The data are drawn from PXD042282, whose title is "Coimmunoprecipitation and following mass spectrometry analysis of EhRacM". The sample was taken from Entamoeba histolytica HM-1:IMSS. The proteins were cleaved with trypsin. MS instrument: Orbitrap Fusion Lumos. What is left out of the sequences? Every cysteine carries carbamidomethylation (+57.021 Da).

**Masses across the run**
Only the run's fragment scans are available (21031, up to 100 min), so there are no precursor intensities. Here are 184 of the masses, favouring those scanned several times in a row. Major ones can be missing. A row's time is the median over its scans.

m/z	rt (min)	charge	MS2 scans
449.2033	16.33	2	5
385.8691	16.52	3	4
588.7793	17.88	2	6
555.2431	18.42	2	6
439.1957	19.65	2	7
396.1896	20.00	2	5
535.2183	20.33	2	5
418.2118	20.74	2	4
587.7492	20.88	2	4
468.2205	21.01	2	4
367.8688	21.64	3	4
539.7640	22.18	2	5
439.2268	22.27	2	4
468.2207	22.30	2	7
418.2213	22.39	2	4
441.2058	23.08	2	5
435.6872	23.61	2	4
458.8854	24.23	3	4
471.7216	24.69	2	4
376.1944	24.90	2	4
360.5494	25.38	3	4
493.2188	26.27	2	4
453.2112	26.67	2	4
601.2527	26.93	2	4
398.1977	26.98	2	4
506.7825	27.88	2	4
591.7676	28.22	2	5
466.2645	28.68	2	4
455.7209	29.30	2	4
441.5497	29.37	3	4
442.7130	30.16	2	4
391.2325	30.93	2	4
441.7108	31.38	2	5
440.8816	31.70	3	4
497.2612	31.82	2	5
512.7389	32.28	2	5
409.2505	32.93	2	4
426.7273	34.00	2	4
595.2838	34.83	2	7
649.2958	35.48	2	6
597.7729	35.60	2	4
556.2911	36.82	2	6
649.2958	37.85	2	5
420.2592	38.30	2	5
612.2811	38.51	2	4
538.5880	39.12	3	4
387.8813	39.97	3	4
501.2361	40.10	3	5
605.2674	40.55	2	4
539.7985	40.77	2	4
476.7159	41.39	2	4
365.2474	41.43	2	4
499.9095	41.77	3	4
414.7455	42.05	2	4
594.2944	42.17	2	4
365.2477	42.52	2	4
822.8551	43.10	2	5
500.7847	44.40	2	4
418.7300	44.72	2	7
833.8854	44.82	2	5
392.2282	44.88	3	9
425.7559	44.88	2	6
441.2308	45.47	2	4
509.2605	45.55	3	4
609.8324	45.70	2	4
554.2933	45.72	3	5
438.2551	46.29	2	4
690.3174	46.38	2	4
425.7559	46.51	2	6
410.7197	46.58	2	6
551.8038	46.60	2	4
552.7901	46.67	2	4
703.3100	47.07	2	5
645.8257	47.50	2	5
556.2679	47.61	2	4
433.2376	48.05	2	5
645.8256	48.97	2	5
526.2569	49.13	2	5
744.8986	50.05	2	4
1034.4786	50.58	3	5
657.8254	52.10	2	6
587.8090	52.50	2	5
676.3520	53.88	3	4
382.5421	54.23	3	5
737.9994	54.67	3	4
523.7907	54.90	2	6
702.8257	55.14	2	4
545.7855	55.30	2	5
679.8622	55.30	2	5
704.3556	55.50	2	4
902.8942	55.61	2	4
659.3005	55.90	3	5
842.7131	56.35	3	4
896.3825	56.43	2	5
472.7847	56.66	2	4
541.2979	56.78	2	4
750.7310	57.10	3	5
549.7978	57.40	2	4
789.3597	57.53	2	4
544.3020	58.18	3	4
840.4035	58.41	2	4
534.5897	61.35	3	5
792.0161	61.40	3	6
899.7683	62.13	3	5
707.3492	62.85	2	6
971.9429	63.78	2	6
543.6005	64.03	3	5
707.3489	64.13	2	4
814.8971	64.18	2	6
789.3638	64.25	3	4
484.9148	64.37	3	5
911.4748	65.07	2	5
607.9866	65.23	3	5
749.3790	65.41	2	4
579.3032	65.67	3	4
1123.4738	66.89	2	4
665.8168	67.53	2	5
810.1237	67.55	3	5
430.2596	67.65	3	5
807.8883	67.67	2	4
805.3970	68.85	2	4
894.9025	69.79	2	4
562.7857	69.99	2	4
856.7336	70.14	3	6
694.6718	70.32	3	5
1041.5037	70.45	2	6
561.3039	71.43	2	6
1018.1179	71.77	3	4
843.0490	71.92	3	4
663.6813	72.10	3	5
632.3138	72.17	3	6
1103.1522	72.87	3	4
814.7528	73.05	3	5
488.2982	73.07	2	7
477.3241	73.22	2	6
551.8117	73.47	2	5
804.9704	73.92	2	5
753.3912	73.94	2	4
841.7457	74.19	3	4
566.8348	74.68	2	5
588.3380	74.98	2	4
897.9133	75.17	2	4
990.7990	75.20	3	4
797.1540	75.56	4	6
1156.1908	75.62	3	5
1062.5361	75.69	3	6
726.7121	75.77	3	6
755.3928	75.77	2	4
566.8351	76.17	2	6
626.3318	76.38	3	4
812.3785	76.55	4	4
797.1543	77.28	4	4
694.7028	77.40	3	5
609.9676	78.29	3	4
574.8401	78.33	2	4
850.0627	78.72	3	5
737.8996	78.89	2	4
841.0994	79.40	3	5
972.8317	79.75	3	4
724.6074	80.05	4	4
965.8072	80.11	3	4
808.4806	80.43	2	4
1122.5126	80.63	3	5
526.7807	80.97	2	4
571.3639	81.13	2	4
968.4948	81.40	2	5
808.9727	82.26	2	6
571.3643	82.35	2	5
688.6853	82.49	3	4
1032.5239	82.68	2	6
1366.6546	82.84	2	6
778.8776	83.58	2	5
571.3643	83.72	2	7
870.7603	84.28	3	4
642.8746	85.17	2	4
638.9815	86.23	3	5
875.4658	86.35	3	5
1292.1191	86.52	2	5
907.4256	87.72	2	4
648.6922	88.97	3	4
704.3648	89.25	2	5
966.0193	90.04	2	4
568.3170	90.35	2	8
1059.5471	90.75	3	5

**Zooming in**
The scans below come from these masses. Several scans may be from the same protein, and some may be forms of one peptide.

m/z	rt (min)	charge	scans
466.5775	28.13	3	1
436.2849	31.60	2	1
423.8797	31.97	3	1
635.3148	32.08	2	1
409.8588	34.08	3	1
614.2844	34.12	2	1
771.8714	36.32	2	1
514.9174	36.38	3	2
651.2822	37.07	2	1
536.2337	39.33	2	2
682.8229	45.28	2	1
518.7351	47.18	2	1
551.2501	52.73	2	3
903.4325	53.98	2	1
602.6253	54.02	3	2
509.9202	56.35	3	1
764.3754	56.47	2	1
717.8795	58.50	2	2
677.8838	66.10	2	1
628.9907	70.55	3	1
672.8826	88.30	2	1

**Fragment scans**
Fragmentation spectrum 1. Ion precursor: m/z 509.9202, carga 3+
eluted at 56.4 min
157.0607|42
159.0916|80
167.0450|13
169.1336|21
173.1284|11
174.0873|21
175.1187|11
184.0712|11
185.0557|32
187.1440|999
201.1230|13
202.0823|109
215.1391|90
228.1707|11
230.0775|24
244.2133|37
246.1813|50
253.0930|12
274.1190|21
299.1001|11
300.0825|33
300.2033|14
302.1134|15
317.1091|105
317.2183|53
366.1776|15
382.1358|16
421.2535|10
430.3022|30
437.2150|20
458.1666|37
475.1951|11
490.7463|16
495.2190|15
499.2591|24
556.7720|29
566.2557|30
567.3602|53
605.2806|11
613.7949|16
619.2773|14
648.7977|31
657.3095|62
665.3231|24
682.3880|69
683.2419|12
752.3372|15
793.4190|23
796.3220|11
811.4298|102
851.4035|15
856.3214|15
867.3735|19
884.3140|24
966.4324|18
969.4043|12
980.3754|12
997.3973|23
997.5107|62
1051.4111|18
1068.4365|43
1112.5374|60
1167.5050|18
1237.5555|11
Interpretation: TISNDWEDHLAVK
Confidence: firm
Protein: Heat shock protein 90, putative (EHI_102270, C4MBP1)
Assignments: {"159.0916": "Imm-W", "173.1284": "internal-IS-28", "174.0873": "internal-SN-28", "184.0712": "internal-SN-18", "187.1440": "a2", "201.1230": "internal-IS", "202.0823": "internal-SN", "215.1391": "b2", "228.1707": "y2-18", "230.0775": "internal-ND", "246.1813": "y2", "253.0930": "internal-DH", "274.1190": "internal-DW-28", "299.1001": "internal-SND-18", "302.1134": "internal-DW", "317.1091": "internal-SND", "317.2183": "y3", "366.1776": "internal-DHL", "382.1358": "internal-EDH", "421.2535": "internal-HLAV", "430.3022": "y4", "437.2150": "internal-DHLA", "490.7463": "y8-17(2+)", "495.2190": "internal-EDHL", "499.2591": "y8(2+)", "556.7720": "y9(2+)", "567.3602": "y5", "605.2806": "y10-17(2+)", "613.7949": "y10(2+)", "648.7977": "y11-17(2+)", "657.3095": "y11(2+)", "682.3880": "y6", "793.4190": "y7-18", "811.4298": "y7", "997.5107": "y8", "1112.5374": "y9"}

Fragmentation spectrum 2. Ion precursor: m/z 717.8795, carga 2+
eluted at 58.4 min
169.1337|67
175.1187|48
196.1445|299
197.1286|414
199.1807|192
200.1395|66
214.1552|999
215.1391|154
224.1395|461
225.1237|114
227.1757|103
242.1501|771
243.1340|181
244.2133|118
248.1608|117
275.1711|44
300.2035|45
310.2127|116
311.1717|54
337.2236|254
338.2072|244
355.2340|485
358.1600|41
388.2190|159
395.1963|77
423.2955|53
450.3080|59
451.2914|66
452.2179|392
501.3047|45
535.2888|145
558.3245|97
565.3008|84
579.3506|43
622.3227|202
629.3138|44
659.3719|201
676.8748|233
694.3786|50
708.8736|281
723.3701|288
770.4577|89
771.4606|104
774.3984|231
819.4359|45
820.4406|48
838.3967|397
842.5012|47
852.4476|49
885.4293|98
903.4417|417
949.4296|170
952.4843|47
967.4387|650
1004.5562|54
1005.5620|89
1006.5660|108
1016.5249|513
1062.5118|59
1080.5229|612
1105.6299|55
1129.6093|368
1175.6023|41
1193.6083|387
Interpretation: QLIIEDTGIGM[Oxidation]TK
Confidence: firm
Protein: Heat shock protein 90, putative (EHI_102270, C4MBP1)
Assignments: {"199.1807": "internal-LI-28", "214.1552": "a2", "215.1391": "internal-IE-28", "224.1395": "b2-18", "225.1237": "b2-17", "227.1757": "internal-LI", "242.1501": "b2", "243.1340": "internal-IE", "248.1608": "y2", "337.2236": "b3-18", "338.2072": "b3-17", "355.2340": "b3", "358.1600": "internal-IED", "388.2190": "y4-64", "395.1963": "y3", "450.3080": "b4-18", "451.2914": "b4-17", "452.2179": "y4", "501.3047": "y5-64", "558.3245": "y6-64", "565.3008": "y5", "579.3506": "b5-18", "622.3227": "y6", "659.3719": "y7-64", "694.3786": "b6-18", "708.8736": "precursor-18(2+)", "723.3701": "y7", "774.3984": "y8-64", "838.3967": "y8", "852.4476": "b8-18", "903.4417": "y9-64", "949.4296": "y9-18", "967.4387": "y9", "1016.5249": "y10-64", "1062.5118": "y10-18", "1080.5229": "y10", "1129.6093": "y11-64", "1175.6023": "y11-18", "1193.6083": "y11"}

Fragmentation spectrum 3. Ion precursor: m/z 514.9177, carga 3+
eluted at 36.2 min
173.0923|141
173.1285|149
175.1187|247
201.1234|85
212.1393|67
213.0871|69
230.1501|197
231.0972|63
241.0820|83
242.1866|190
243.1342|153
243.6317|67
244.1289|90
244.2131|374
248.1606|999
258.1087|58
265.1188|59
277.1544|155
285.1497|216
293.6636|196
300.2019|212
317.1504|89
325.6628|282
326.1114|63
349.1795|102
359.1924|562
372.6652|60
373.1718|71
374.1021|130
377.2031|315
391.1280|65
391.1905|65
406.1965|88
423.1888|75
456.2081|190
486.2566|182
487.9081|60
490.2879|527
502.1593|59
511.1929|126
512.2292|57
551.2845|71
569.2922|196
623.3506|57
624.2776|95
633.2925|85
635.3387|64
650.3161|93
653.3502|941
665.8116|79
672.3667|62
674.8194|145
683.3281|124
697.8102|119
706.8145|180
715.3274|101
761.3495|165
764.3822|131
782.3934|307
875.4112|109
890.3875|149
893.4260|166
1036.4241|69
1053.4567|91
Interpretation: LKEDM[Oxidation]QEYLETK
Confidence: firm
Protein: Heat shock protein 90, putative (EHI_102270, C4MBP1)
Assignments: {"213.0871": "internal-ET-18", "230.1501": "y2-18", "231.0972": "internal-ET", "242.1866": "b2", "243.1342": "internal-LE", "243.6317": "b4(2+)", "248.1606": "y2", "258.1087": "internal-QE", "277.1544": "internal-YL", "317.1504": "b5(2+)", "359.1924": "y3-18", "372.6652": "b6-17(2+)", "373.1718": "internal-KED", "377.2031": "y3", "391.1280": "internal-DM[Oxidation]Q", "406.1965": "internal-EYL", "486.2566": "b4", "490.2879": "y4", "569.2922": "b5-64", "633.2925": "b5", "635.3387": "y5-18", "653.3502": "y5", "683.3281": "y11-64(2+)", "706.8145": "y11-17(2+)", "715.3274": "y11(2+)", "761.3495": "b6", "764.3822": "y6-18", "782.3934": "y6", "890.3875": "b7", "893.4260": "y7-17", "1036.4241": "b8-17", "1053.4567": "b8"}

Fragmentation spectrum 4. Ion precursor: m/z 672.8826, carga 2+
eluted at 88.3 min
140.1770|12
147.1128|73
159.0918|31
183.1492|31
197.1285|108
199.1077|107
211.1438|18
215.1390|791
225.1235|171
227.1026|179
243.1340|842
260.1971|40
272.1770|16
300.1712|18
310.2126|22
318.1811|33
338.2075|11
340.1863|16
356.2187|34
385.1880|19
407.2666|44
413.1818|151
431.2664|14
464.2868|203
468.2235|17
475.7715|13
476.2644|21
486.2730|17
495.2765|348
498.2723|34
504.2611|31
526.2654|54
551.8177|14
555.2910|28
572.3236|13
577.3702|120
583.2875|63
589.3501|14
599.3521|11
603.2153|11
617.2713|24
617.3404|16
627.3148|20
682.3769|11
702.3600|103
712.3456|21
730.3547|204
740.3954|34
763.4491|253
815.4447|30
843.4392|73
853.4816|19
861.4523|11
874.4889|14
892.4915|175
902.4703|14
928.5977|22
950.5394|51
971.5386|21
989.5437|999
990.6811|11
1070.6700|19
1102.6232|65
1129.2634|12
Interpretation: ELIPEWLGFIK
Confidence: firm
Protein: Heat shock protein 90, putative (EHI_102270, C4MBP1)
Assignments: {"147.1128": "y1", "159.0918": "Imm-W", "183.1492": "internal-IP-28", "199.1077": "internal-PE-28", "211.1438": "internal-IP", "215.1390": "a2", "225.1235": "b2-18", "227.1026": "internal-PE", "243.1340": "b2", "260.1971": "y2", "272.1770": "internal-WL-28", "300.1712": "internal-WL", "318.1811": "internal-LGF", "338.2075": "b3-18", "340.1863": "internal-IPE", "356.2187": "b3", "407.2666": "y3", "413.1818": "internal-PEW", "431.2664": "internal-LGFI", "464.2868": "y4", "486.2730": "y8-18(2+)", "495.2765": "y8(2+)", "504.2611": "internal-WLGF", "526.2654": "internal-IPEW", "551.8177": "y9(2+)", "577.3702": "y5", "583.2875": "internal-PEWLG", "599.3521": "y10-18(2+)", "730.3547": "internal-PEWLGF", "763.4491": "y6", "874.4889": "y7-18", "892.4915": "y7", "971.5386": "y8-18", "989.5437": "y8", "1102.6232": "y9"}

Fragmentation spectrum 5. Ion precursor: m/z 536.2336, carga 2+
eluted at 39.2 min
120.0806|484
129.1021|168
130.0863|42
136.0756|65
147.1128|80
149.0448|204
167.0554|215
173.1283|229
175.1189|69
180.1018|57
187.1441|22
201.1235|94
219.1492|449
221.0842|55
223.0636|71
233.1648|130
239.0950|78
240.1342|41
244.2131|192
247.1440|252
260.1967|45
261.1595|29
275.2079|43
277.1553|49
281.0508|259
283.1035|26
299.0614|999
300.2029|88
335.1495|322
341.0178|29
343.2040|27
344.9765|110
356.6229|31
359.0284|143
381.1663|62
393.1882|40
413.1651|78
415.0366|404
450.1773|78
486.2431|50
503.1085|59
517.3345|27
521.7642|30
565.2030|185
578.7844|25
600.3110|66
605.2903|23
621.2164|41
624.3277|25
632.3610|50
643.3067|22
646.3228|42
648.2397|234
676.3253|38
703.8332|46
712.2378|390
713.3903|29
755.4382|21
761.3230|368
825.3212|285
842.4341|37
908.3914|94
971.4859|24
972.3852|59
Interpretation: VFIM[Oxidation]DDCR
Confidence: firm
Protein: Heat shock protein 90, putative (EHI_102270, C4MBP1)
Assignments: {"120.0806": "Imm-F", "175.1189": "y1", "219.1492": "a2", "247.1440": "b2", "283.1035": "y4(2+)", "335.1495": "y2", "356.6229": "y5(2+)", "381.1663": "y6-64(2+)", "413.1651": "y6(2+)", "450.1773": "y3", "565.2030": "y4", "648.2397": "y5-64", "712.2378": "y5", "761.3230": "y6-64", "825.3212": "y6", "908.3914": "y7-64", "972.3852": "y7"}

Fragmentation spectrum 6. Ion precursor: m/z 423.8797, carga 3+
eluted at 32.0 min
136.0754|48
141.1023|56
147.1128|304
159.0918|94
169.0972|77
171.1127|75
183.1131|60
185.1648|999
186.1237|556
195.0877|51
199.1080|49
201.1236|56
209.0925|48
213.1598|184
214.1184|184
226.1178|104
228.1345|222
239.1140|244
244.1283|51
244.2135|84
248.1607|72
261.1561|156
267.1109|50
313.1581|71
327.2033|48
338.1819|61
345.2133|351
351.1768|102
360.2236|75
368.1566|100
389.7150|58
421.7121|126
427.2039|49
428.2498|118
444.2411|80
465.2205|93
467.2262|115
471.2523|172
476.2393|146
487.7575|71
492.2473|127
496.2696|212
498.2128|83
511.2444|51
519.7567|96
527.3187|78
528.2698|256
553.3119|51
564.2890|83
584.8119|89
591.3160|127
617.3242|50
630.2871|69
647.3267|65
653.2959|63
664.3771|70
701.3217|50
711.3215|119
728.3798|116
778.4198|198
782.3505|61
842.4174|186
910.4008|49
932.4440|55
Interpretation: VTHEWEQVNK
Confidence: firm
Protein: Heat shock protein 90, putative (EHI_102270, C4MBP1)
Assignments: {"147.1128": "y1", "159.0918": "Imm-W", "183.1131": "b2-18", "201.1236": "b2", "244.1283": "y2-17", "261.1561": "y2", "338.1819": "b3", "360.2236": "y3", "467.2262": "b4", "471.2523": "y4-17", "617.3242": "y5", "653.2959": "b5", "782.3505": "b6", "910.4008": "b7", "932.4440": "y7"}
Probable co-eluting peptide: VINVNHVM[Oxidation]PTK (3+), giving b2 213.1598, y2 248.1607, b3 327.2033, y3 345.2133, y4 492.2473, y5 591.3160, y6 728.3798, y7 842.4174

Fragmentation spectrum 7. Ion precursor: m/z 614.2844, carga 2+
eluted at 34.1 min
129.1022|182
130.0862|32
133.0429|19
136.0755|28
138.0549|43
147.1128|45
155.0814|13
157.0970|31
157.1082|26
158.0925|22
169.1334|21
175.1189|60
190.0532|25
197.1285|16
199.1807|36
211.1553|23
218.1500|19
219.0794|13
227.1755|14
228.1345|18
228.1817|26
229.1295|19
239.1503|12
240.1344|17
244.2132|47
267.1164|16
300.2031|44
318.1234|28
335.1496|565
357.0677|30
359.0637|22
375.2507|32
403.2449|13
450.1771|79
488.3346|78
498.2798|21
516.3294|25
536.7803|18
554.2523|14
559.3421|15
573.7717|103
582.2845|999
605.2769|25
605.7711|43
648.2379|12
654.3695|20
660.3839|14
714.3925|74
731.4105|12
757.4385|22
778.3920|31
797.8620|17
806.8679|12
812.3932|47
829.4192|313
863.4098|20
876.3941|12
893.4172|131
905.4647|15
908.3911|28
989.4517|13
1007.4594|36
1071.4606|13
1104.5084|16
Relative to scan 5, this peptide measures about 156.10 Da heavier. The peaks in common include that scan's y1, y2 and y3. Shifted by that mass: scan 5's b2 to 403.2449 (b3 here).
Interpretation: RVFIM[Oxidation]DDCR
Confidence: firm
Protein: Heat shock protein 90, putative (EHI_102270, C4MBP1)
Assignments: {"133.0429": "Imm-C(cam)", "157.1082": "y1-18", "158.0925": "y1-17", "175.1189": "y1", "228.1817": "a2", "239.1503": "b2-17", "318.1234": "y2-17", "335.1496": "y2", "375.2507": "a3", "403.2449": "b3", "450.1771": "y3", "488.3346": "a4", "516.3294": "b4", "582.2845": "precursor-64(2+)", "605.2769": "precursor-18(2+)", "605.7711": "precursor-17(2+)", "648.2379": "y5-64", "714.3925": "b6-64", "778.3920": "b6", "829.4192": "b7-64", "876.3941": "b7-17", "893.4172": "b7", "908.3911": "y7-64", "989.4517": "b8-64", "1007.4594": "y8-64", "1071.4606": "y8"}

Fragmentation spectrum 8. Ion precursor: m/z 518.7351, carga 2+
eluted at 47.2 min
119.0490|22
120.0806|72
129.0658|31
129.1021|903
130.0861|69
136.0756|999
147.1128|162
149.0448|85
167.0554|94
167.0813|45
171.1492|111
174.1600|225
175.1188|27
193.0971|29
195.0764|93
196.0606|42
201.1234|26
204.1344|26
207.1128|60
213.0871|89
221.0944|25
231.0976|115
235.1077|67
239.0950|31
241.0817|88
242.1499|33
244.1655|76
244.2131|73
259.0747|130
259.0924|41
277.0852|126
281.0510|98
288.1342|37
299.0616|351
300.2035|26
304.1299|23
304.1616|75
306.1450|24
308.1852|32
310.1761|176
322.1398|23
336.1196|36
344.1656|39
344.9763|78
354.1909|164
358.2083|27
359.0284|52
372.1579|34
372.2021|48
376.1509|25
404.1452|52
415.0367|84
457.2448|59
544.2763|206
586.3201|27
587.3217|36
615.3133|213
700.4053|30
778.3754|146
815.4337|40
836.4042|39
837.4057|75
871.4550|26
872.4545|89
Interpretation: EEYASFYK
Confidence: firm
Protein: Heat shock protein 90, putative (EHI_102270, C4MBP1)
Assignments: {"120.0806": "Imm-F", "129.1021": "y1-18", "130.0861": "y1-17", "136.0756": "Imm-Y", "147.1128": "y1", "231.0976": "a2", "241.0817": "b2-18", "259.0924": "b2", "288.1342": "internal-ASF-18", "304.1299": "internal-YAS-18", "306.1450": "internal-ASF", "310.1761": "y2", "322.1398": "internal-YAS", "404.1452": "b3-18", "457.2448": "y3", "544.2763": "y4", "615.3133": "y5", "778.3754": "y6"}

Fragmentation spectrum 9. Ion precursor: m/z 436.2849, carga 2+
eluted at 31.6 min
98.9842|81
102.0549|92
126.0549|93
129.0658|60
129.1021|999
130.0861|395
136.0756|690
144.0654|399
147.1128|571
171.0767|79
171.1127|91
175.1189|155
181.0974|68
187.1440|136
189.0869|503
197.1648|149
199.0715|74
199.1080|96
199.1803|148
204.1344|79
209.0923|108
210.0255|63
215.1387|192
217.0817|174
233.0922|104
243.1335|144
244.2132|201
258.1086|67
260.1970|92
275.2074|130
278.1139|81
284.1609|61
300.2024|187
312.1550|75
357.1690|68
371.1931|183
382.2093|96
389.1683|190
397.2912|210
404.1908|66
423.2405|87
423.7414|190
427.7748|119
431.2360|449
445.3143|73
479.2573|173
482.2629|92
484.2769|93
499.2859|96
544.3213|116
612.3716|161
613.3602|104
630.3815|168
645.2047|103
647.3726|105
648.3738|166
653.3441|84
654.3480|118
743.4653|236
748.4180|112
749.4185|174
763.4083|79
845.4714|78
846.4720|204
Interpretation: KIQEIIK
Confidence: fair
Other contenders: KLQEIIK (speculative)
Leucine and isoleucine cannot be told apart here.
Protein: Heat shock protein 90, putative (EHI_102270, C4MBP1)
Assignments (best match): {"102.0549": "Imm-E", "129.1021": "y1-18", "130.0861": "y1-17", "147.1128": "y1", "260.1970": "y2", "427.7748": "precursor-17(2+)", "482.2629": "b4-17", "499.2859": "b4", "612.3716": "b5", "613.3602": "y5-17", "630.3815": "y5", "743.4653": "y6"}
Probable co-eluting peptide: DTIEPTSDGIKK (3+), giving b2 217.0817, y2 275.2074, y4 445.3143, y6 647.3726, y7 748.4180, y8 845.4714

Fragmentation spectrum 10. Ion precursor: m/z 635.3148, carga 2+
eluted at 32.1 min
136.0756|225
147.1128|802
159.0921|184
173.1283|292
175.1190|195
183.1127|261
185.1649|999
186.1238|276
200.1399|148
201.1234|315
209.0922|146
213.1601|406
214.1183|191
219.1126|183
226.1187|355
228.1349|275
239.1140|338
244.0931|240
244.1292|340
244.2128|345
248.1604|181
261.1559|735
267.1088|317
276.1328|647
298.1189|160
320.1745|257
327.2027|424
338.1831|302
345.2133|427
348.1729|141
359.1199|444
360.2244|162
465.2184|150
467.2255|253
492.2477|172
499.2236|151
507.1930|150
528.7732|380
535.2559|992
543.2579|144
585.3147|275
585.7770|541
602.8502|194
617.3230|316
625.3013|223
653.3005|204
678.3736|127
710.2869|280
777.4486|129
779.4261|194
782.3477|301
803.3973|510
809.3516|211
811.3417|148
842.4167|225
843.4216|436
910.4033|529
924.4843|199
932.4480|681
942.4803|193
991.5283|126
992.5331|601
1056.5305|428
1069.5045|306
The same neutral mass as scan 6, at another charge and at about the same time. The peaks in common include that scan's b5, b6, b7, y1, y2, y3, y5 and y7.
Interpretation: VTHEWEQVNK
Confidence: firm
Protein: Heat shock protein 90, putative (EHI_102270, C4MBP1)
Assignments: {"147.1128": "y1", "159.0921": "Imm-W", "173.1283": "a2", "183.1127": "b2-18", "186.1238": "internal-VN-28", "200.1399": "internal-QV-28", "201.1234": "b2", "214.1183": "internal-VN", "228.1349": "internal-QV", "239.1140": "internal-TH", "244.1292": "y2-17", "261.1559": "y2", "267.1088": "internal-HE", "320.1745": "b3-18", "338.1831": "b3", "360.2244": "y3", "467.2255": "b4", "535.2559": "y8(2+)", "543.2579": "internal-WEQV", "585.7770": "y9(2+)", "617.3230": "y5", "653.3005": "b5", "782.3477": "b6", "803.3973": "y6", "910.4033": "b7", "932.4480": "y7", "1069.5045": "y8"}
Probable co-eluting peptide: VINVNHVM[Oxidation]PTK (2+), giving b2 213.1601, y2 248.1604, b3 327.2027, y3 345.2133, y4 492.2477, y7 842.4167

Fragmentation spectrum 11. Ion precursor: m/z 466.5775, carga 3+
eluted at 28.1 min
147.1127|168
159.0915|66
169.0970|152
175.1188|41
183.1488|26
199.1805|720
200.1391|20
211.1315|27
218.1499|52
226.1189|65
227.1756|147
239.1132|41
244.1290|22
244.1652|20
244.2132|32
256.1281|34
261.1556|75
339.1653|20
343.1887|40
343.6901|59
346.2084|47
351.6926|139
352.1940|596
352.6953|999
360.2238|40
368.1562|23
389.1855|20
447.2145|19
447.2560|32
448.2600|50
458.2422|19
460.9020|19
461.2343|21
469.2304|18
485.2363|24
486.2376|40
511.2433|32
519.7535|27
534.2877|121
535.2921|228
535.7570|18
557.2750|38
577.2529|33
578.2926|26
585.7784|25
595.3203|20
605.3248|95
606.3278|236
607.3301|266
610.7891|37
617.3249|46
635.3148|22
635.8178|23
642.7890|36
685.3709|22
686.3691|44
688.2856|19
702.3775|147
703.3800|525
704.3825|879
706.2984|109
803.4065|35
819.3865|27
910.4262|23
Against scan 6, this peptide measures about 128.09 Da heavier. Recurring here: scan 6's y1, y2, y3 and y5. Moved by the same mass: scan 6's b4 to 595.3203 (b5 here).
Interpretation: KVTHEWEQVNK
Confidence: good
Protein: Heat shock protein 90, putative (EHI_102270, C4MBP1)
Assignments: {"147.1127": "y1", "159.0915": "Imm-W", "244.1290": "y2-17", "261.1556": "y2", "360.2238": "y3", "447.2145": "b7-17(2+)", "460.9020": "precursor-17(3+)", "461.2343": "precursor-17(3+) isotope", "511.2433": "b8-17(2+)", "519.7535": "b8(2+)", "578.2926": "b5-17", "585.7784": "y9(2+)", "595.3203": "b5", "617.3249": "y5", "635.3148": "y10(2+)", "635.8178": "y10(2+) isotope", "803.4065": "y6"}

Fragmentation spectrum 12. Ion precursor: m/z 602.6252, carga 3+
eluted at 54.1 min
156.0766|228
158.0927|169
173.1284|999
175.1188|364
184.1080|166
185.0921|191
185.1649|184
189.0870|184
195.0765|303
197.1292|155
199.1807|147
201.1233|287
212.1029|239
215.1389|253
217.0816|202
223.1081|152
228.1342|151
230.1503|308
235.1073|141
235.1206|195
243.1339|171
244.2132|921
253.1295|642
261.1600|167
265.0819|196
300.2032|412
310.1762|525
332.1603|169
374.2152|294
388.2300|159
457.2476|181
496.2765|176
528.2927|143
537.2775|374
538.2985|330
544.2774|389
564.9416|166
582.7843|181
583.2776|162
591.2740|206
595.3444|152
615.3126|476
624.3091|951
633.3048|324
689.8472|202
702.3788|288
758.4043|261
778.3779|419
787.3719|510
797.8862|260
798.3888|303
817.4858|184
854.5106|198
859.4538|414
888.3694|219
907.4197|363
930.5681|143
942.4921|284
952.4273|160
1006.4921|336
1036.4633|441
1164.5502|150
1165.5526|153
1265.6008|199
Against scan 8, the neutral mass is about 769.40 Da heavier. The peaks in common include that scan's y2, y3, y4, y5 and y6.
Interpretation: NPSEITKEEYASFYK
Confidence: firm
Protein: Heat shock protein 90, putative (EHI_102270, C4MBP1)
Assignments: {"184.1080": "a2", "195.0765": "b2-17", "212.1029": "b2", "310.1762": "y2", "457.2476": "y3", "544.2774": "y4", "582.7843": "y9(2+)", "615.3126": "y5", "633.3048": "y10(2+)", "689.8472": "y11(2+)", "778.3779": "y6", "797.8862": "y13(2+)", "798.3888": "y13(2+) isotope", "907.4197": "y7", "1036.4633": "y8", "1164.5502": "y9", "1165.5526": "y9 isotope", "1265.6008": "y10"}

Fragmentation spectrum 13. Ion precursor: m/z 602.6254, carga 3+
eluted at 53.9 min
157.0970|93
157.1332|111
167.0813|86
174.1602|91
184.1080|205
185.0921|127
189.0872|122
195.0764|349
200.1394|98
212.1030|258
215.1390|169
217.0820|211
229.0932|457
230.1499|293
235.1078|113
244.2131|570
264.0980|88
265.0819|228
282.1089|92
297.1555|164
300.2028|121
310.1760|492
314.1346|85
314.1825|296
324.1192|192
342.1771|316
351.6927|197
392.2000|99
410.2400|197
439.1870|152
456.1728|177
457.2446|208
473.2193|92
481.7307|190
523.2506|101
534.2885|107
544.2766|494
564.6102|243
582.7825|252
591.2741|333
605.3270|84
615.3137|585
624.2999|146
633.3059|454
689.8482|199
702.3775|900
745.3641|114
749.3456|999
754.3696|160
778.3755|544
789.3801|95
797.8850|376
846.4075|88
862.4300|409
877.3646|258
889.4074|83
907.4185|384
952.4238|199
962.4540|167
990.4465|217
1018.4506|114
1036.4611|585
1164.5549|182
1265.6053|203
Same precursor as scan 12 and at about the same time. The peaks in common include scan 12's y7, y8, y9, y9(2+), y10, y10(2+), y11(2+) and y13(2+).
Interpretation: NPSEITKEEYASFYK
Confidence: firm
Protein: Heat shock protein 90, putative (EHI_102270, C4MBP1)
Assignments: {"157.0970": "internal-PS-28", "167.0813": "internal-PS-18", "184.1080": "a2", "185.0921": "internal-PS", "189.0872": "internal-SE-28", "195.0764": "b2-17", "212.1030": "b2", "215.1390": "internal-IT", "217.0820": "internal-SE", "230.1499": "internal-TK", "235.1078": "internal-YA", "282.1089": "b3-17", "310.1760": "y2", "314.1346": "internal-PSE", "457.2446": "y3", "523.2506": "b5-18", "544.2766": "y4", "564.6102": "y14(3+)", "582.7825": "y9(2+)", "615.3137": "y5", "624.2999": "b6-18", "633.3059": "y10(2+)", "689.8482": "y11(2+)", "745.3641": "y12-18(2+)", "754.3696": "y12(2+)", "778.3755": "y6", "797.8850": "y13(2+)", "846.4075": "y14(2+)", "889.4074": "y7-18", "907.4185": "y7", "1018.4506": "y8-18", "1036.4611": "y8", "1164.5549": "y9", "1265.6053": "y10"}

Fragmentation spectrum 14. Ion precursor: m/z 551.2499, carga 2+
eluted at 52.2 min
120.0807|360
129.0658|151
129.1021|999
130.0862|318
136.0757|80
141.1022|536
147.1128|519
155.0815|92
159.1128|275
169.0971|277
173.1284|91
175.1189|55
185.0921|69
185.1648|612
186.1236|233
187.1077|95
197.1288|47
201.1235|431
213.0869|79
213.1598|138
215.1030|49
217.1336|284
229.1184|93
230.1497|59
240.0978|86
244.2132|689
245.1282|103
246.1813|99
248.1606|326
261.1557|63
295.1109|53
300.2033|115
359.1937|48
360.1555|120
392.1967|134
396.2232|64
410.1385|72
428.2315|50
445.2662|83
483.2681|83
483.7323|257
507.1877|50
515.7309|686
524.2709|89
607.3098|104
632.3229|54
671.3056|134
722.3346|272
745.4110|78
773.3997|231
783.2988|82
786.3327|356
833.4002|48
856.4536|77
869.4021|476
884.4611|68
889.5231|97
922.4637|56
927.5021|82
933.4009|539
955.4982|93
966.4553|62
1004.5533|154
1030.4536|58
Interpretation: APFDM[Oxidation]FETK
Confidence: firm
Protein: Heat shock protein 90, putative (EHI_102270, C4MBP1)
Assignments: {"120.0807": "Imm-F", "129.1021": "y1-18", "130.0862": "y1-17", "141.1022": "a2", "147.1128": "y1", "169.0971": "b2", "230.1497": "y2-18", "248.1606": "y2", "359.1937": "y3-18", "360.1555": "internal-PFD", "410.1385": "internal-FDM[Oxidation]", "483.7323": "y8-64(2+)", "507.1877": "internal-PFDM[Oxidation]", "515.7309": "y8(2+)", "524.2709": "y4", "607.3098": "y5-64", "671.3056": "y5", "722.3346": "y6-64", "783.2988": "internal-PFDM[Oxidation]FE", "786.3327": "y6", "869.4021": "y7-64", "933.4009": "y7", "966.4553": "y8-64", "1030.4536": "y8"}

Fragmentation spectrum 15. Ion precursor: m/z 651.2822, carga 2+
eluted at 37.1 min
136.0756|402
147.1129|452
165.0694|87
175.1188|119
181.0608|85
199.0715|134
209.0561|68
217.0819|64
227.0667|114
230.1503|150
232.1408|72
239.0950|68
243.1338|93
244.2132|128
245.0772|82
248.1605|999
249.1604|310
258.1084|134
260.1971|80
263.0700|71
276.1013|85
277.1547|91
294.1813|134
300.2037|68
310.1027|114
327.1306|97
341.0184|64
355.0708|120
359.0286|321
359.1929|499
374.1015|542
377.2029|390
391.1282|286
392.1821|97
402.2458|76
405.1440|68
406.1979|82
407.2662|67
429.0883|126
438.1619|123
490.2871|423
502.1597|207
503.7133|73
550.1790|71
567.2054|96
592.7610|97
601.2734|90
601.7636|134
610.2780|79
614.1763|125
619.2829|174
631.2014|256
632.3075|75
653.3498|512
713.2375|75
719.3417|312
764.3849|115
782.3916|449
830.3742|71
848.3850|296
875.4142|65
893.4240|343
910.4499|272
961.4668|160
Compared with scan 3, this peptide measures about 241.18 Da lighter. Shared peaks include scan 3's y2, y3, y4, y5 and y6. Shifted by that mass: that scan's b4 to 245.0772 (b2 here).
Interpretation: EDM[Oxidation]QEYLETK
Confidence: firm
Protein: Heat shock protein 90, putative (EHI_102270, C4MBP1)
Assignments: {"136.0756": "Imm-Y", "147.1129": "y1", "217.0819": "a2", "227.0667": "b2-18", "230.1503": "y2-18", "243.1338": "internal-LE", "245.0772": "b2", "248.1605": "y2", "249.1604": "internal-YL-28", "258.1084": "internal-QE", "263.0700": "internal-DM[Oxidation]", "276.1013": "internal-M[Oxidation]Q", "277.1547": "internal-YL", "359.1929": "y3-18", "374.1015": "b3-18", "377.2029": "y3", "391.1282": "internal-DM[Oxidation]Q", "405.1440": "internal-M[Oxidation]QE", "406.1979": "internal-EYL", "490.2871": "y4", "502.1597": "b4-18", "619.2829": "precursor-64(2+)", "631.2014": "b5-18", "653.3498": "y5", "764.3849": "y6-18", "782.3916": "y6", "893.4240": "y7-17", "910.4499": "y7"}
Probable co-eluting peptide: EPLLESTNNQR (2+), giving y1 175.1188, y5 632.3075, y6 719.3417, y7 848.3850, y8 961.4668

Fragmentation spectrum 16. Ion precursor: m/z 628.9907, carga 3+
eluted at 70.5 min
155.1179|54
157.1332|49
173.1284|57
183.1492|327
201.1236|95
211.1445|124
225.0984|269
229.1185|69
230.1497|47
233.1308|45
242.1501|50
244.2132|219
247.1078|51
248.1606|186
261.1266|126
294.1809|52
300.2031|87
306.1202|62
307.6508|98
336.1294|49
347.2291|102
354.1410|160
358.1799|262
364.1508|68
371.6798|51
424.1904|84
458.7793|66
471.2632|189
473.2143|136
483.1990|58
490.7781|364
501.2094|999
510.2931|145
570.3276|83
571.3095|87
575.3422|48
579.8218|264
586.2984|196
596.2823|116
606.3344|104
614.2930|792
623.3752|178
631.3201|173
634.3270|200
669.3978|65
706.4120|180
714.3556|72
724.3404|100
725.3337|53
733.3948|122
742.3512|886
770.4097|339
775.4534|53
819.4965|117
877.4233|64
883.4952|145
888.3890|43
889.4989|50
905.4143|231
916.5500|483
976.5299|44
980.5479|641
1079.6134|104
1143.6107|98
Interpretation: HSEFIQYPIM[Oxidation]LYVTK
Confidence: firm
Protein: Heat shock protein 90, putative (EHI_102270, C4MBP1)
Assignments: {"173.1284": "internal-VT-28", "183.1492": "internal-PI-28", "201.1236": "internal-VT", "211.1445": "internal-PI", "225.0984": "b2", "230.1497": "y2-18", "233.1308": "internal-IM[Oxidation]-28", "242.1501": "internal-IQ", "248.1606": "y2", "261.1266": "internal-IM[Oxidation]", "307.6508": "b5(2+)", "336.1294": "b3-18", "347.2291": "y3", "354.1410": "b3", "358.1799": "internal-PIM[Oxidation]", "364.1508": "internal-SEF", "371.6798": "b6(2+)", "424.1904": "internal-M[Oxidation]LY", "458.7793": "y8-64(2+)", "471.2632": "internal-PIM[Oxidation]L", "473.2143": "a4", "483.1990": "b4-18", "490.7781": "y8(2+)", "501.2094": "b4", "510.2931": "y4", "586.2984": "a5", "596.2823": "b5-18", "614.2930": "b5", "623.3752": "y5", "634.3270": "internal-PIM[Oxidation]LY", "706.4120": "y6-64", "714.3556": "a6", "724.3404": "b6-18", "733.3948": "internal-PIM[Oxidation]LYV", "742.3512": "b6", "770.4097": "y6", "819.4965": "y7-64", "877.4233": "a7", "883.4952": "y7", "888.3890": "b7-17", "905.4143": "b7", "916.5500": "y8-64", "980.5479": "y8", "1079.6134": "y9-64", "1143.6107": "y9"}

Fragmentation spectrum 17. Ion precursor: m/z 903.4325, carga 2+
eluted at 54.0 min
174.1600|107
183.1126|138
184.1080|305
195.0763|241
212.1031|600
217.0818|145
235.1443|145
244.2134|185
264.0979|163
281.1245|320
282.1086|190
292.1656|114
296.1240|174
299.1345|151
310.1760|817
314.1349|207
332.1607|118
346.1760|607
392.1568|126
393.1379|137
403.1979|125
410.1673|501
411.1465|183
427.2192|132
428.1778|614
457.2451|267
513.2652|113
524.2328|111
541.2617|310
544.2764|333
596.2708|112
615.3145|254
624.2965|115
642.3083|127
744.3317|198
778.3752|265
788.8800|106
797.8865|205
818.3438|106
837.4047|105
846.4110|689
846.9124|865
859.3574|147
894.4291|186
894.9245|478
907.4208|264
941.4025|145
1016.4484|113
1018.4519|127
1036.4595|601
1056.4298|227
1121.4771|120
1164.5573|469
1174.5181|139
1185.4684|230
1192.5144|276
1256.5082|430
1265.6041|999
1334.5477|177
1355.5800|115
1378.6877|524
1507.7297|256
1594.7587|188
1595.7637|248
Same neutral mass as scan 12, in a different charge state and at about the same time. Shared peaks include that scan's y4, y5, y6, y7, y8, y9, y10 and y13(2+).
Interpretation: NPSEITKEEYASFYK
Confidence: firm
Protein: Heat shock protein 90, putative (EHI_102270, C4MBP1)
Assignments: {"184.1080": "a2", "195.0763": "b2-17", "212.1031": "b2", "217.0818": "internal-SE", "281.1245": "b3-18", "282.1086": "b3-17", "292.1656": "y2-18", "296.1240": "internal-PSE-18", "299.1345": "b3", "310.1760": "y2", "314.1349": "internal-PSE", "410.1673": "b4-18", "411.1465": "b4-17", "427.2192": "internal-PSEI", "428.1778": "b4", "457.2451": "y3", "513.2652": "a5", "524.2328": "b5-17", "541.2617": "b5", "544.2764": "y4", "615.3145": "y5", "624.2965": "b6-18", "642.3083": "b6", "778.3752": "y6", "788.8800": "y13-18(2+)", "797.8865": "y13(2+)", "837.4047": "y14-18(2+)", "846.4110": "y14(2+)", "846.9124": "y14(2+) isotope", "894.4291": "precursor-18(2+)", "894.9245": "precursor-17(2+)", "907.4208": "y7", "1018.4519": "y8-18", "1036.4595": "y8", "1164.5573": "y9", "1174.5181": "b10-17", "1265.6041": "y10", "1378.6877": "y11", "1507.7297": "y12", "1594.7587": "y13", "1595.7637": "y13 isotope"}

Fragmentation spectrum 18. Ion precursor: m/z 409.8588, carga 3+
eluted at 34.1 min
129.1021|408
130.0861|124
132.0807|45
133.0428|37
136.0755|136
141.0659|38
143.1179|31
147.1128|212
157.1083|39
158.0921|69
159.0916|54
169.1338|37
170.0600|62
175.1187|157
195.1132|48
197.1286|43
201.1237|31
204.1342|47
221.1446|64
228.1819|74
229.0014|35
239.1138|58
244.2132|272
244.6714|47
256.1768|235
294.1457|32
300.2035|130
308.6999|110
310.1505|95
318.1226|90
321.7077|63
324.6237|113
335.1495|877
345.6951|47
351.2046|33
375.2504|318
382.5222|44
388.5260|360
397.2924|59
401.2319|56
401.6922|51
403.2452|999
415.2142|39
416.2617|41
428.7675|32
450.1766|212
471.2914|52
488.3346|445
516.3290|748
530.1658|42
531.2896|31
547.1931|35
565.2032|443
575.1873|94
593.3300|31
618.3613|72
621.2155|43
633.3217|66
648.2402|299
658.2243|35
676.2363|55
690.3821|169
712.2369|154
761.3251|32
The same neutral mass as scan 7, at another charge and at about the same time. Recurring here: that scan's b3, b4, y1, y2 and y3.
Interpretation: RVFIM[Oxidation]DDCR
Confidence: firm
Protein: Heat shock protein 90, putative (EHI_102270, C4MBP1)
Assignments: {"133.0428": "Imm-C(cam)", "157.1083": "y1-18", "158.0921": "y1-17", "175.1187": "y1", "228.1819": "a2", "256.1768": "b2", "318.1226": "y2-17", "335.1495": "y2", "375.2504": "a3", "388.5260": "precursor-64(3+)", "403.2452": "b3", "450.1766": "y3", "488.3346": "a4", "516.3290": "b4", "547.1931": "y4-18", "565.2032": "y4", "648.2402": "y5-64", "712.2369": "y5", "761.3251": "y6-64"}

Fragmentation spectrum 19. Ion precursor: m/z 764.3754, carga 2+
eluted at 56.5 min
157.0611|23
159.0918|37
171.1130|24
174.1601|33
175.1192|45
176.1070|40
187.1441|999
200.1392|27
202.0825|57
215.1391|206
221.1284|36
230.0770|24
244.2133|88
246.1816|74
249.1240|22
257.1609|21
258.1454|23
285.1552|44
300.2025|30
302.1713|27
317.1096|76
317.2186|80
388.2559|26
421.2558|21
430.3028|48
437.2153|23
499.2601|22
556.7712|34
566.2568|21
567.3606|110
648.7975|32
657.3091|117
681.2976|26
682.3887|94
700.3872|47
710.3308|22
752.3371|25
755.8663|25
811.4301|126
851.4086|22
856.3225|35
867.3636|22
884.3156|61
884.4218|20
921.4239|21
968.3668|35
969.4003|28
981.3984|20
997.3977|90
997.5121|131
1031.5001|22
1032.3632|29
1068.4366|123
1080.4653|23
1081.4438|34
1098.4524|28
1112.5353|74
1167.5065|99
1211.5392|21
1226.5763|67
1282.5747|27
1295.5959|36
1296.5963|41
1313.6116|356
The same neutral mass as scan 1, in a different charge state and at about the same time. The peaks in common include scan 1's y5, y6, y7, y8, y8(2+), y9, y9(2+) and y11(2+).
Interpretation: TISNDWEDHLAVK
Confidence: firm
Protein: Heat shock protein 90, putative (EHI_102270, C4MBP1)
Assignments: {"159.0918": "Imm-W", "171.1130": "internal-AV", "187.1441": "a2", "202.0825": "internal-SN", "215.1391": "b2", "230.0770": "internal-ND", "246.1816": "y2", "302.1713": "b3", "317.1096": "internal-SND", "317.2186": "y3", "421.2558": "internal-HLAV", "430.3028": "y4", "437.2153": "internal-DHLA", "499.2601": "y8(2+)", "556.7712": "y9(2+)", "567.3606": "y5", "648.7975": "y11-17(2+)", "657.3091": "y11(2+)", "682.3887": "y6", "755.8663": "precursor-17(2+)", "811.4301": "y7", "997.5121": "y8", "1098.4524": "b9", "1112.5353": "y9", "1211.5392": "b10", "1226.5763": "y10", "1282.5747": "b11", "1295.5959": "y11-18", "1296.5963": "y11-17", "1313.6116": "y11"}

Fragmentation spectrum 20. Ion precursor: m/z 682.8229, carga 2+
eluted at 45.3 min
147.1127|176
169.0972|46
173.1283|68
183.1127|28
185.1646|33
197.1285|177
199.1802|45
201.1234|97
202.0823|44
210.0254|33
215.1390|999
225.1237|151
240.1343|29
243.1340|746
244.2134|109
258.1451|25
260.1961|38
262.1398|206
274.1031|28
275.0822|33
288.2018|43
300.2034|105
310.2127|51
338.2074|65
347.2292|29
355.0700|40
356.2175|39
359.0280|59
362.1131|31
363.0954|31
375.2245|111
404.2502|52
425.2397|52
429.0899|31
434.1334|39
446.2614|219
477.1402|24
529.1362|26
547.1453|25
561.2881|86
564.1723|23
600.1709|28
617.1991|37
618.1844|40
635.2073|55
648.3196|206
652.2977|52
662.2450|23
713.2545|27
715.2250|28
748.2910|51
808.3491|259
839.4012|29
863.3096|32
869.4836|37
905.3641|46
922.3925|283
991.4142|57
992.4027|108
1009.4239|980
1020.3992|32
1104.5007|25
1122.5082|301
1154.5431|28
Interpretation: ELISNCSDALDK
Confidence: firm
Protein: Heat shock protein 90, putative (EHI_102270, C4MBP1)
Assignments: {"147.1127": "y1", "173.1283": "internal-IS-28", "183.1127": "internal-IS-18", "201.1234": "internal-IS", "202.0823": "internal-SN", "215.1390": "a2", "225.1237": "b2-18", "243.1340": "b2", "262.1398": "y2", "274.1031": "internal-SDA", "275.0822": "internal-NC", "338.2074": "b3-18", "356.2175": "b3", "362.1131": "internal-SNC", "363.0954": "internal-CSD", "375.2245": "y3", "425.2397": "b4-18", "434.1334": "internal-CSDA", "446.2614": "y4", "477.1402": "internal-NCSD", "561.2881": "y5", "648.3196": "y6", "808.3491": "y7", "905.3641": "y8-17", "922.3925": "y8", "991.4142": "y9-18", "992.4027": "y9-17", "1009.4239": "y9", "1104.5007": "y10-18", "1122.5082": "y10"}

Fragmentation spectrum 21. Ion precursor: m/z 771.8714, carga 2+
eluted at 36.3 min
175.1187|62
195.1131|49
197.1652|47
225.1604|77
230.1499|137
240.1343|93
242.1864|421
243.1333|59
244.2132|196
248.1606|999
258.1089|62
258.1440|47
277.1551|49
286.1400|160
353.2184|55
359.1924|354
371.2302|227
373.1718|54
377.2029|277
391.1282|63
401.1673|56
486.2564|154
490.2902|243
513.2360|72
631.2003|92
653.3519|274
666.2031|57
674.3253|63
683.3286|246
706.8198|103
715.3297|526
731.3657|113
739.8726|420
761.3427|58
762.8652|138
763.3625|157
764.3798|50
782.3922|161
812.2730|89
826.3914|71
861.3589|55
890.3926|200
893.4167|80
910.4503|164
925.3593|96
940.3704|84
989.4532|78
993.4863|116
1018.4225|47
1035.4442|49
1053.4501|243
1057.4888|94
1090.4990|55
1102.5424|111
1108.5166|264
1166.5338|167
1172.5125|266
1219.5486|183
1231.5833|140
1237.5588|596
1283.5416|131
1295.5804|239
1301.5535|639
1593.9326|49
Same neutral mass as scan 3, at another charge and at about the same time. Shared peaks include scan 3's b7, b8, y2, y3, y4, y5, y6 and y11(2+).
Interpretation: LKEDM[Oxidation]QEYLETK
Confidence: firm
Protein: Heat shock protein 90, putative (EHI_102270, C4MBP1)
Assignments: {"225.1604": "b2-17", "230.1499": "y2-18", "240.1343": "internal-KE-18", "242.1864": "b2", "243.1333": "internal-LE", "248.1606": "y2", "258.1089": "internal-QE", "258.1440": "internal-KE", "277.1551": "internal-YL", "353.2184": "b3-18", "359.1924": "y3-18", "371.2302": "b3", "373.1718": "internal-KED", "377.2029": "y3", "391.1282": "internal-DM[Oxidation]Q", "486.2564": "b4", "490.2902": "y4", "653.3519": "y5", "683.3286": "y11-64(2+)", "706.8198": "y11-17(2+)", "715.3297": "y11(2+)", "739.8726": "precursor-64(2+)", "761.3427": "b6", "762.8652": "precursor-18(2+)", "763.3625": "precursor-17(2+)", "764.3798": "y6-18", "782.3922": "y6", "826.3914": "b7-64", "890.3926": "b7", "893.4167": "y7-17", "910.4503": "y7", "989.4532": "b8-64", "993.4863": "y8-64", "1035.4442": "b8-18", "1053.4501": "b8", "1057.4888": "y8", "1102.5424": "b9-64", "1108.5166": "y9-64", "1166.5338": "b9", "1172.5125": "y9", "1231.5833": "b10-64", "1237.5588": "y10-64", "1283.5416": "y10-18", "1295.5804": "b10", "1301.5535": "y10"}

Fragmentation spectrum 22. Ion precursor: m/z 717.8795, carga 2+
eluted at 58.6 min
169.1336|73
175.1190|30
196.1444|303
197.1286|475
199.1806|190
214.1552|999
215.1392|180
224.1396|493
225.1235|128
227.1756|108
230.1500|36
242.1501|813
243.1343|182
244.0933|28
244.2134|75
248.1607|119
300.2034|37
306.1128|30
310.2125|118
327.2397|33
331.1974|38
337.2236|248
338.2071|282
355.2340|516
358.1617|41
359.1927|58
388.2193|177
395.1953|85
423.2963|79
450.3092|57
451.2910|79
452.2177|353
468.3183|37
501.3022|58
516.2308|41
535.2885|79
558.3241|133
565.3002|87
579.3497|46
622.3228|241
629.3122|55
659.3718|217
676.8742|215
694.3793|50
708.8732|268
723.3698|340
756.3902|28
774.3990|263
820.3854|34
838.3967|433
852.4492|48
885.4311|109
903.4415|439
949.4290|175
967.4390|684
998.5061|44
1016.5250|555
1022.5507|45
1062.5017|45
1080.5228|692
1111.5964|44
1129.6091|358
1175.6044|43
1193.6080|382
The same precursor as scan 2 and at about the same time. Shared peaks include scan 2's y4, y5, y6, y7, y8, y9, y10 and y11.
Interpretation: QLIIEDTGIGM[Oxidation]TK
Confidence: firm
Protein: Heat shock protein 90, putative (EHI_102270, C4MBP1)
Assignments: {"199.1806": "internal-LI-28", "214.1552": "a2", "215.1392": "internal-IE-28", "224.1396": "b2-18", "225.1235": "b2-17", "227.1756": "internal-LI", "230.1500": "y2-18", "242.1501": "b2", "243.1343": "internal-IE", "248.1607": "y2", "306.1128": "internal-GM[Oxidation]T", "327.2397": "a3", "331.1974": "y3-64", "337.2236": "b3-18", "338.2071": "b3-17", "355.2340": "b3", "358.1617": "internal-IED", "388.2193": "y4-64", "395.1953": "y3", "450.3092": "b4-18", "451.2910": "b4-17", "452.2177": "y4", "468.3183": "b4", "501.3022": "y5-64", "558.3241": "y6-64", "565.3002": "y5", "579.3497": "b5-18", "622.3228": "y6", "659.3718": "y7-64", "694.3793": "b6-18", "708.8732": "precursor-18(2+)", "723.3698": "y7", "774.3990": "y8-64", "820.3854": "y8-18", "838.3967": "y8", "852.4492": "b8-18", "903.4415": "y9-64", "949.4290": "y9-18", "967.4390": "y9", "1016.5250": "y10-64", "1022.5507": "b10-18", "1080.5228": "y10", "1129.6091": "y11-64", "1175.6044": "y11-18", "1193.6080": "y11"}

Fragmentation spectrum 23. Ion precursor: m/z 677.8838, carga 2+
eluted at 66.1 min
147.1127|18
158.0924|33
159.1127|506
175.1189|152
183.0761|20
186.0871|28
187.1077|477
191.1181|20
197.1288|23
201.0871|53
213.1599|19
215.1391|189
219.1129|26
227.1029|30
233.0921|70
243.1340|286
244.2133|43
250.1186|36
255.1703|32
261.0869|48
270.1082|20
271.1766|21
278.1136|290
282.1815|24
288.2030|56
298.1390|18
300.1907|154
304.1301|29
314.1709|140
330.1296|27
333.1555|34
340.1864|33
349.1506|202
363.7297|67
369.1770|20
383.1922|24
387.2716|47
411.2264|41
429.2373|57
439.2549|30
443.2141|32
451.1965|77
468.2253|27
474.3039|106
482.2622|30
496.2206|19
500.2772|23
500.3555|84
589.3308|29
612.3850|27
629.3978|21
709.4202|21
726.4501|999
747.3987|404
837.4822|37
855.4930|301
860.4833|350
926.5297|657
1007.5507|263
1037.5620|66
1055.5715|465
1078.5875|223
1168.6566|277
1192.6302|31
Interpretation: SVLEAEPELVIR
Confidence: firm
Protein: Heat shock protein 90, putative (EHI_102270, C4MBP1)
Assignments: {"158.0924": "y1-17", "159.1127": "a2", "175.1189": "y1", "183.0761": "internal-EA-18", "187.1077": "b2", "201.0871": "internal-EA", "213.1599": "internal-VL", "215.1391": "internal-LE-28", "227.1029": "internal-EP", "243.1340": "internal-LE", "271.1766": "y2-17", "282.1815": "b3-18", "288.2030": "y2", "298.1390": "internal-AEP", "300.1907": "b3", "314.1709": "internal-LEA", "330.1296": "internal-EAE", "340.1864": "internal-PEL", "363.7297": "y6(2+)", "387.2716": "y3", "411.2264": "b4-18", "429.2373": "b4", "439.2549": "internal-PELV", "443.2141": "internal-LEAE", "482.2622": "b5-18", "500.3555": "y4", "629.3978": "y5", "709.4202": "y6-17", "726.4501": "y6", "837.4822": "y7-18", "855.4930": "y7", "926.5297": "y8", "1037.5620": "y9-18", "1055.5715": "y9", "1168.6566": "y10"}
Probable co-eluting peptide: YNAFLASDSVLR (2+), giving b2 278.1136, b3 349.1506, y4 474.3039, b4 496.2206, y5 589.3308, y7 747.3987, y8 860.4833, y9 1007.5507, y10 1078.5875, y11 1192.6302

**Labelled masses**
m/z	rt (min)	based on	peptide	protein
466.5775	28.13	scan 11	KVTHEWEQVNK	Heat shock protein 90, putative (C4MBP1)
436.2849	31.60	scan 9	KIQEIIK (I or L uncertain)	Heat shock protein 90, putative (C4MBP1)
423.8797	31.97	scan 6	VTHEWEQVNK	Heat shock protein 90, putative (C4MBP1)
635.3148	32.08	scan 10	VTHEWEQVNK	Heat shock protein 90, putative (C4MBP1)
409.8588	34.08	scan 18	RVFIM[Oxidation]DDCR	Heat shock protein 90, putative (C4MBP1)
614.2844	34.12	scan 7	RVFIM[Oxidation]DDCR	Heat shock protein 90, putative (C4MBP1)
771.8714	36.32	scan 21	LKEDM[Oxidation]QEYLETK	Heat shock protein 90, putative (C4MBP1)
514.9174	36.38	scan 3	LKEDM[Oxidation]QEYLETK	Heat shock protein 90, putative (C4MBP1)
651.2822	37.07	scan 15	EDM[Oxidation]QEYLETK	Heat shock protein 90, putative (C4MBP1)
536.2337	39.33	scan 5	VFIM[Oxidation]DDCR	Heat shock protein 90, putative (C4MBP1)
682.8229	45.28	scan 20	ELISNCSDALDK	Heat shock protein 90, putative (C4MBP1)
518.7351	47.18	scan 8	EEYASFYK	Heat shock protein 90, putative (C4MBP1)
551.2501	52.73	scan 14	APFDM[Oxidation]FETK	Heat shock protein 90, putative (C4MBP1)
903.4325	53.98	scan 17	NPSEITKEEYASFYK	Heat shock protein 90, putative (C4MBP1)
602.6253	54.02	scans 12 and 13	NPSEITKEEYASFYK	Heat shock protein 90, putative (C4MBP1)
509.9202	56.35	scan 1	TISNDWEDHLAVK	Heat shock protein 90, putative (C4MBP1)
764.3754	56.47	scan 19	TISNDWEDHLAVK	Heat shock protein 90, putative (C4MBP1)
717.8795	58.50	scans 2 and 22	QLIIEDTGIGM[Oxidation]TK	Heat shock protein 90, putative (C4MBP1)
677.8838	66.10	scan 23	SVLEAEPELVIR	Heat shock protein 90, putative (C4MBP1)
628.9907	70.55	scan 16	HSEFIQYPIM[Oxidation]LYVTK	Heat shock protein 90, putative (C4MBP1)
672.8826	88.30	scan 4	ELIPEWLGFIK	Heat shock protein 90, putative (C4MBP1)

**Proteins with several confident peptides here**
- Scans 1, 2, 3, 4, 5, 6, 7, 8, 9, 10, 11, 12, 13, 14, 15, 16, 17, 18, 19, 20, 21, 22 and 23: 16 peptides of Heat shock protein 90, putative (EHI_102270, C4MBP1). These scans cover residues 44-55, 65-76, 85-97, 189-207, 209-223, 273-283, 291-318, 338-346 and 358-377 of its 718 residues.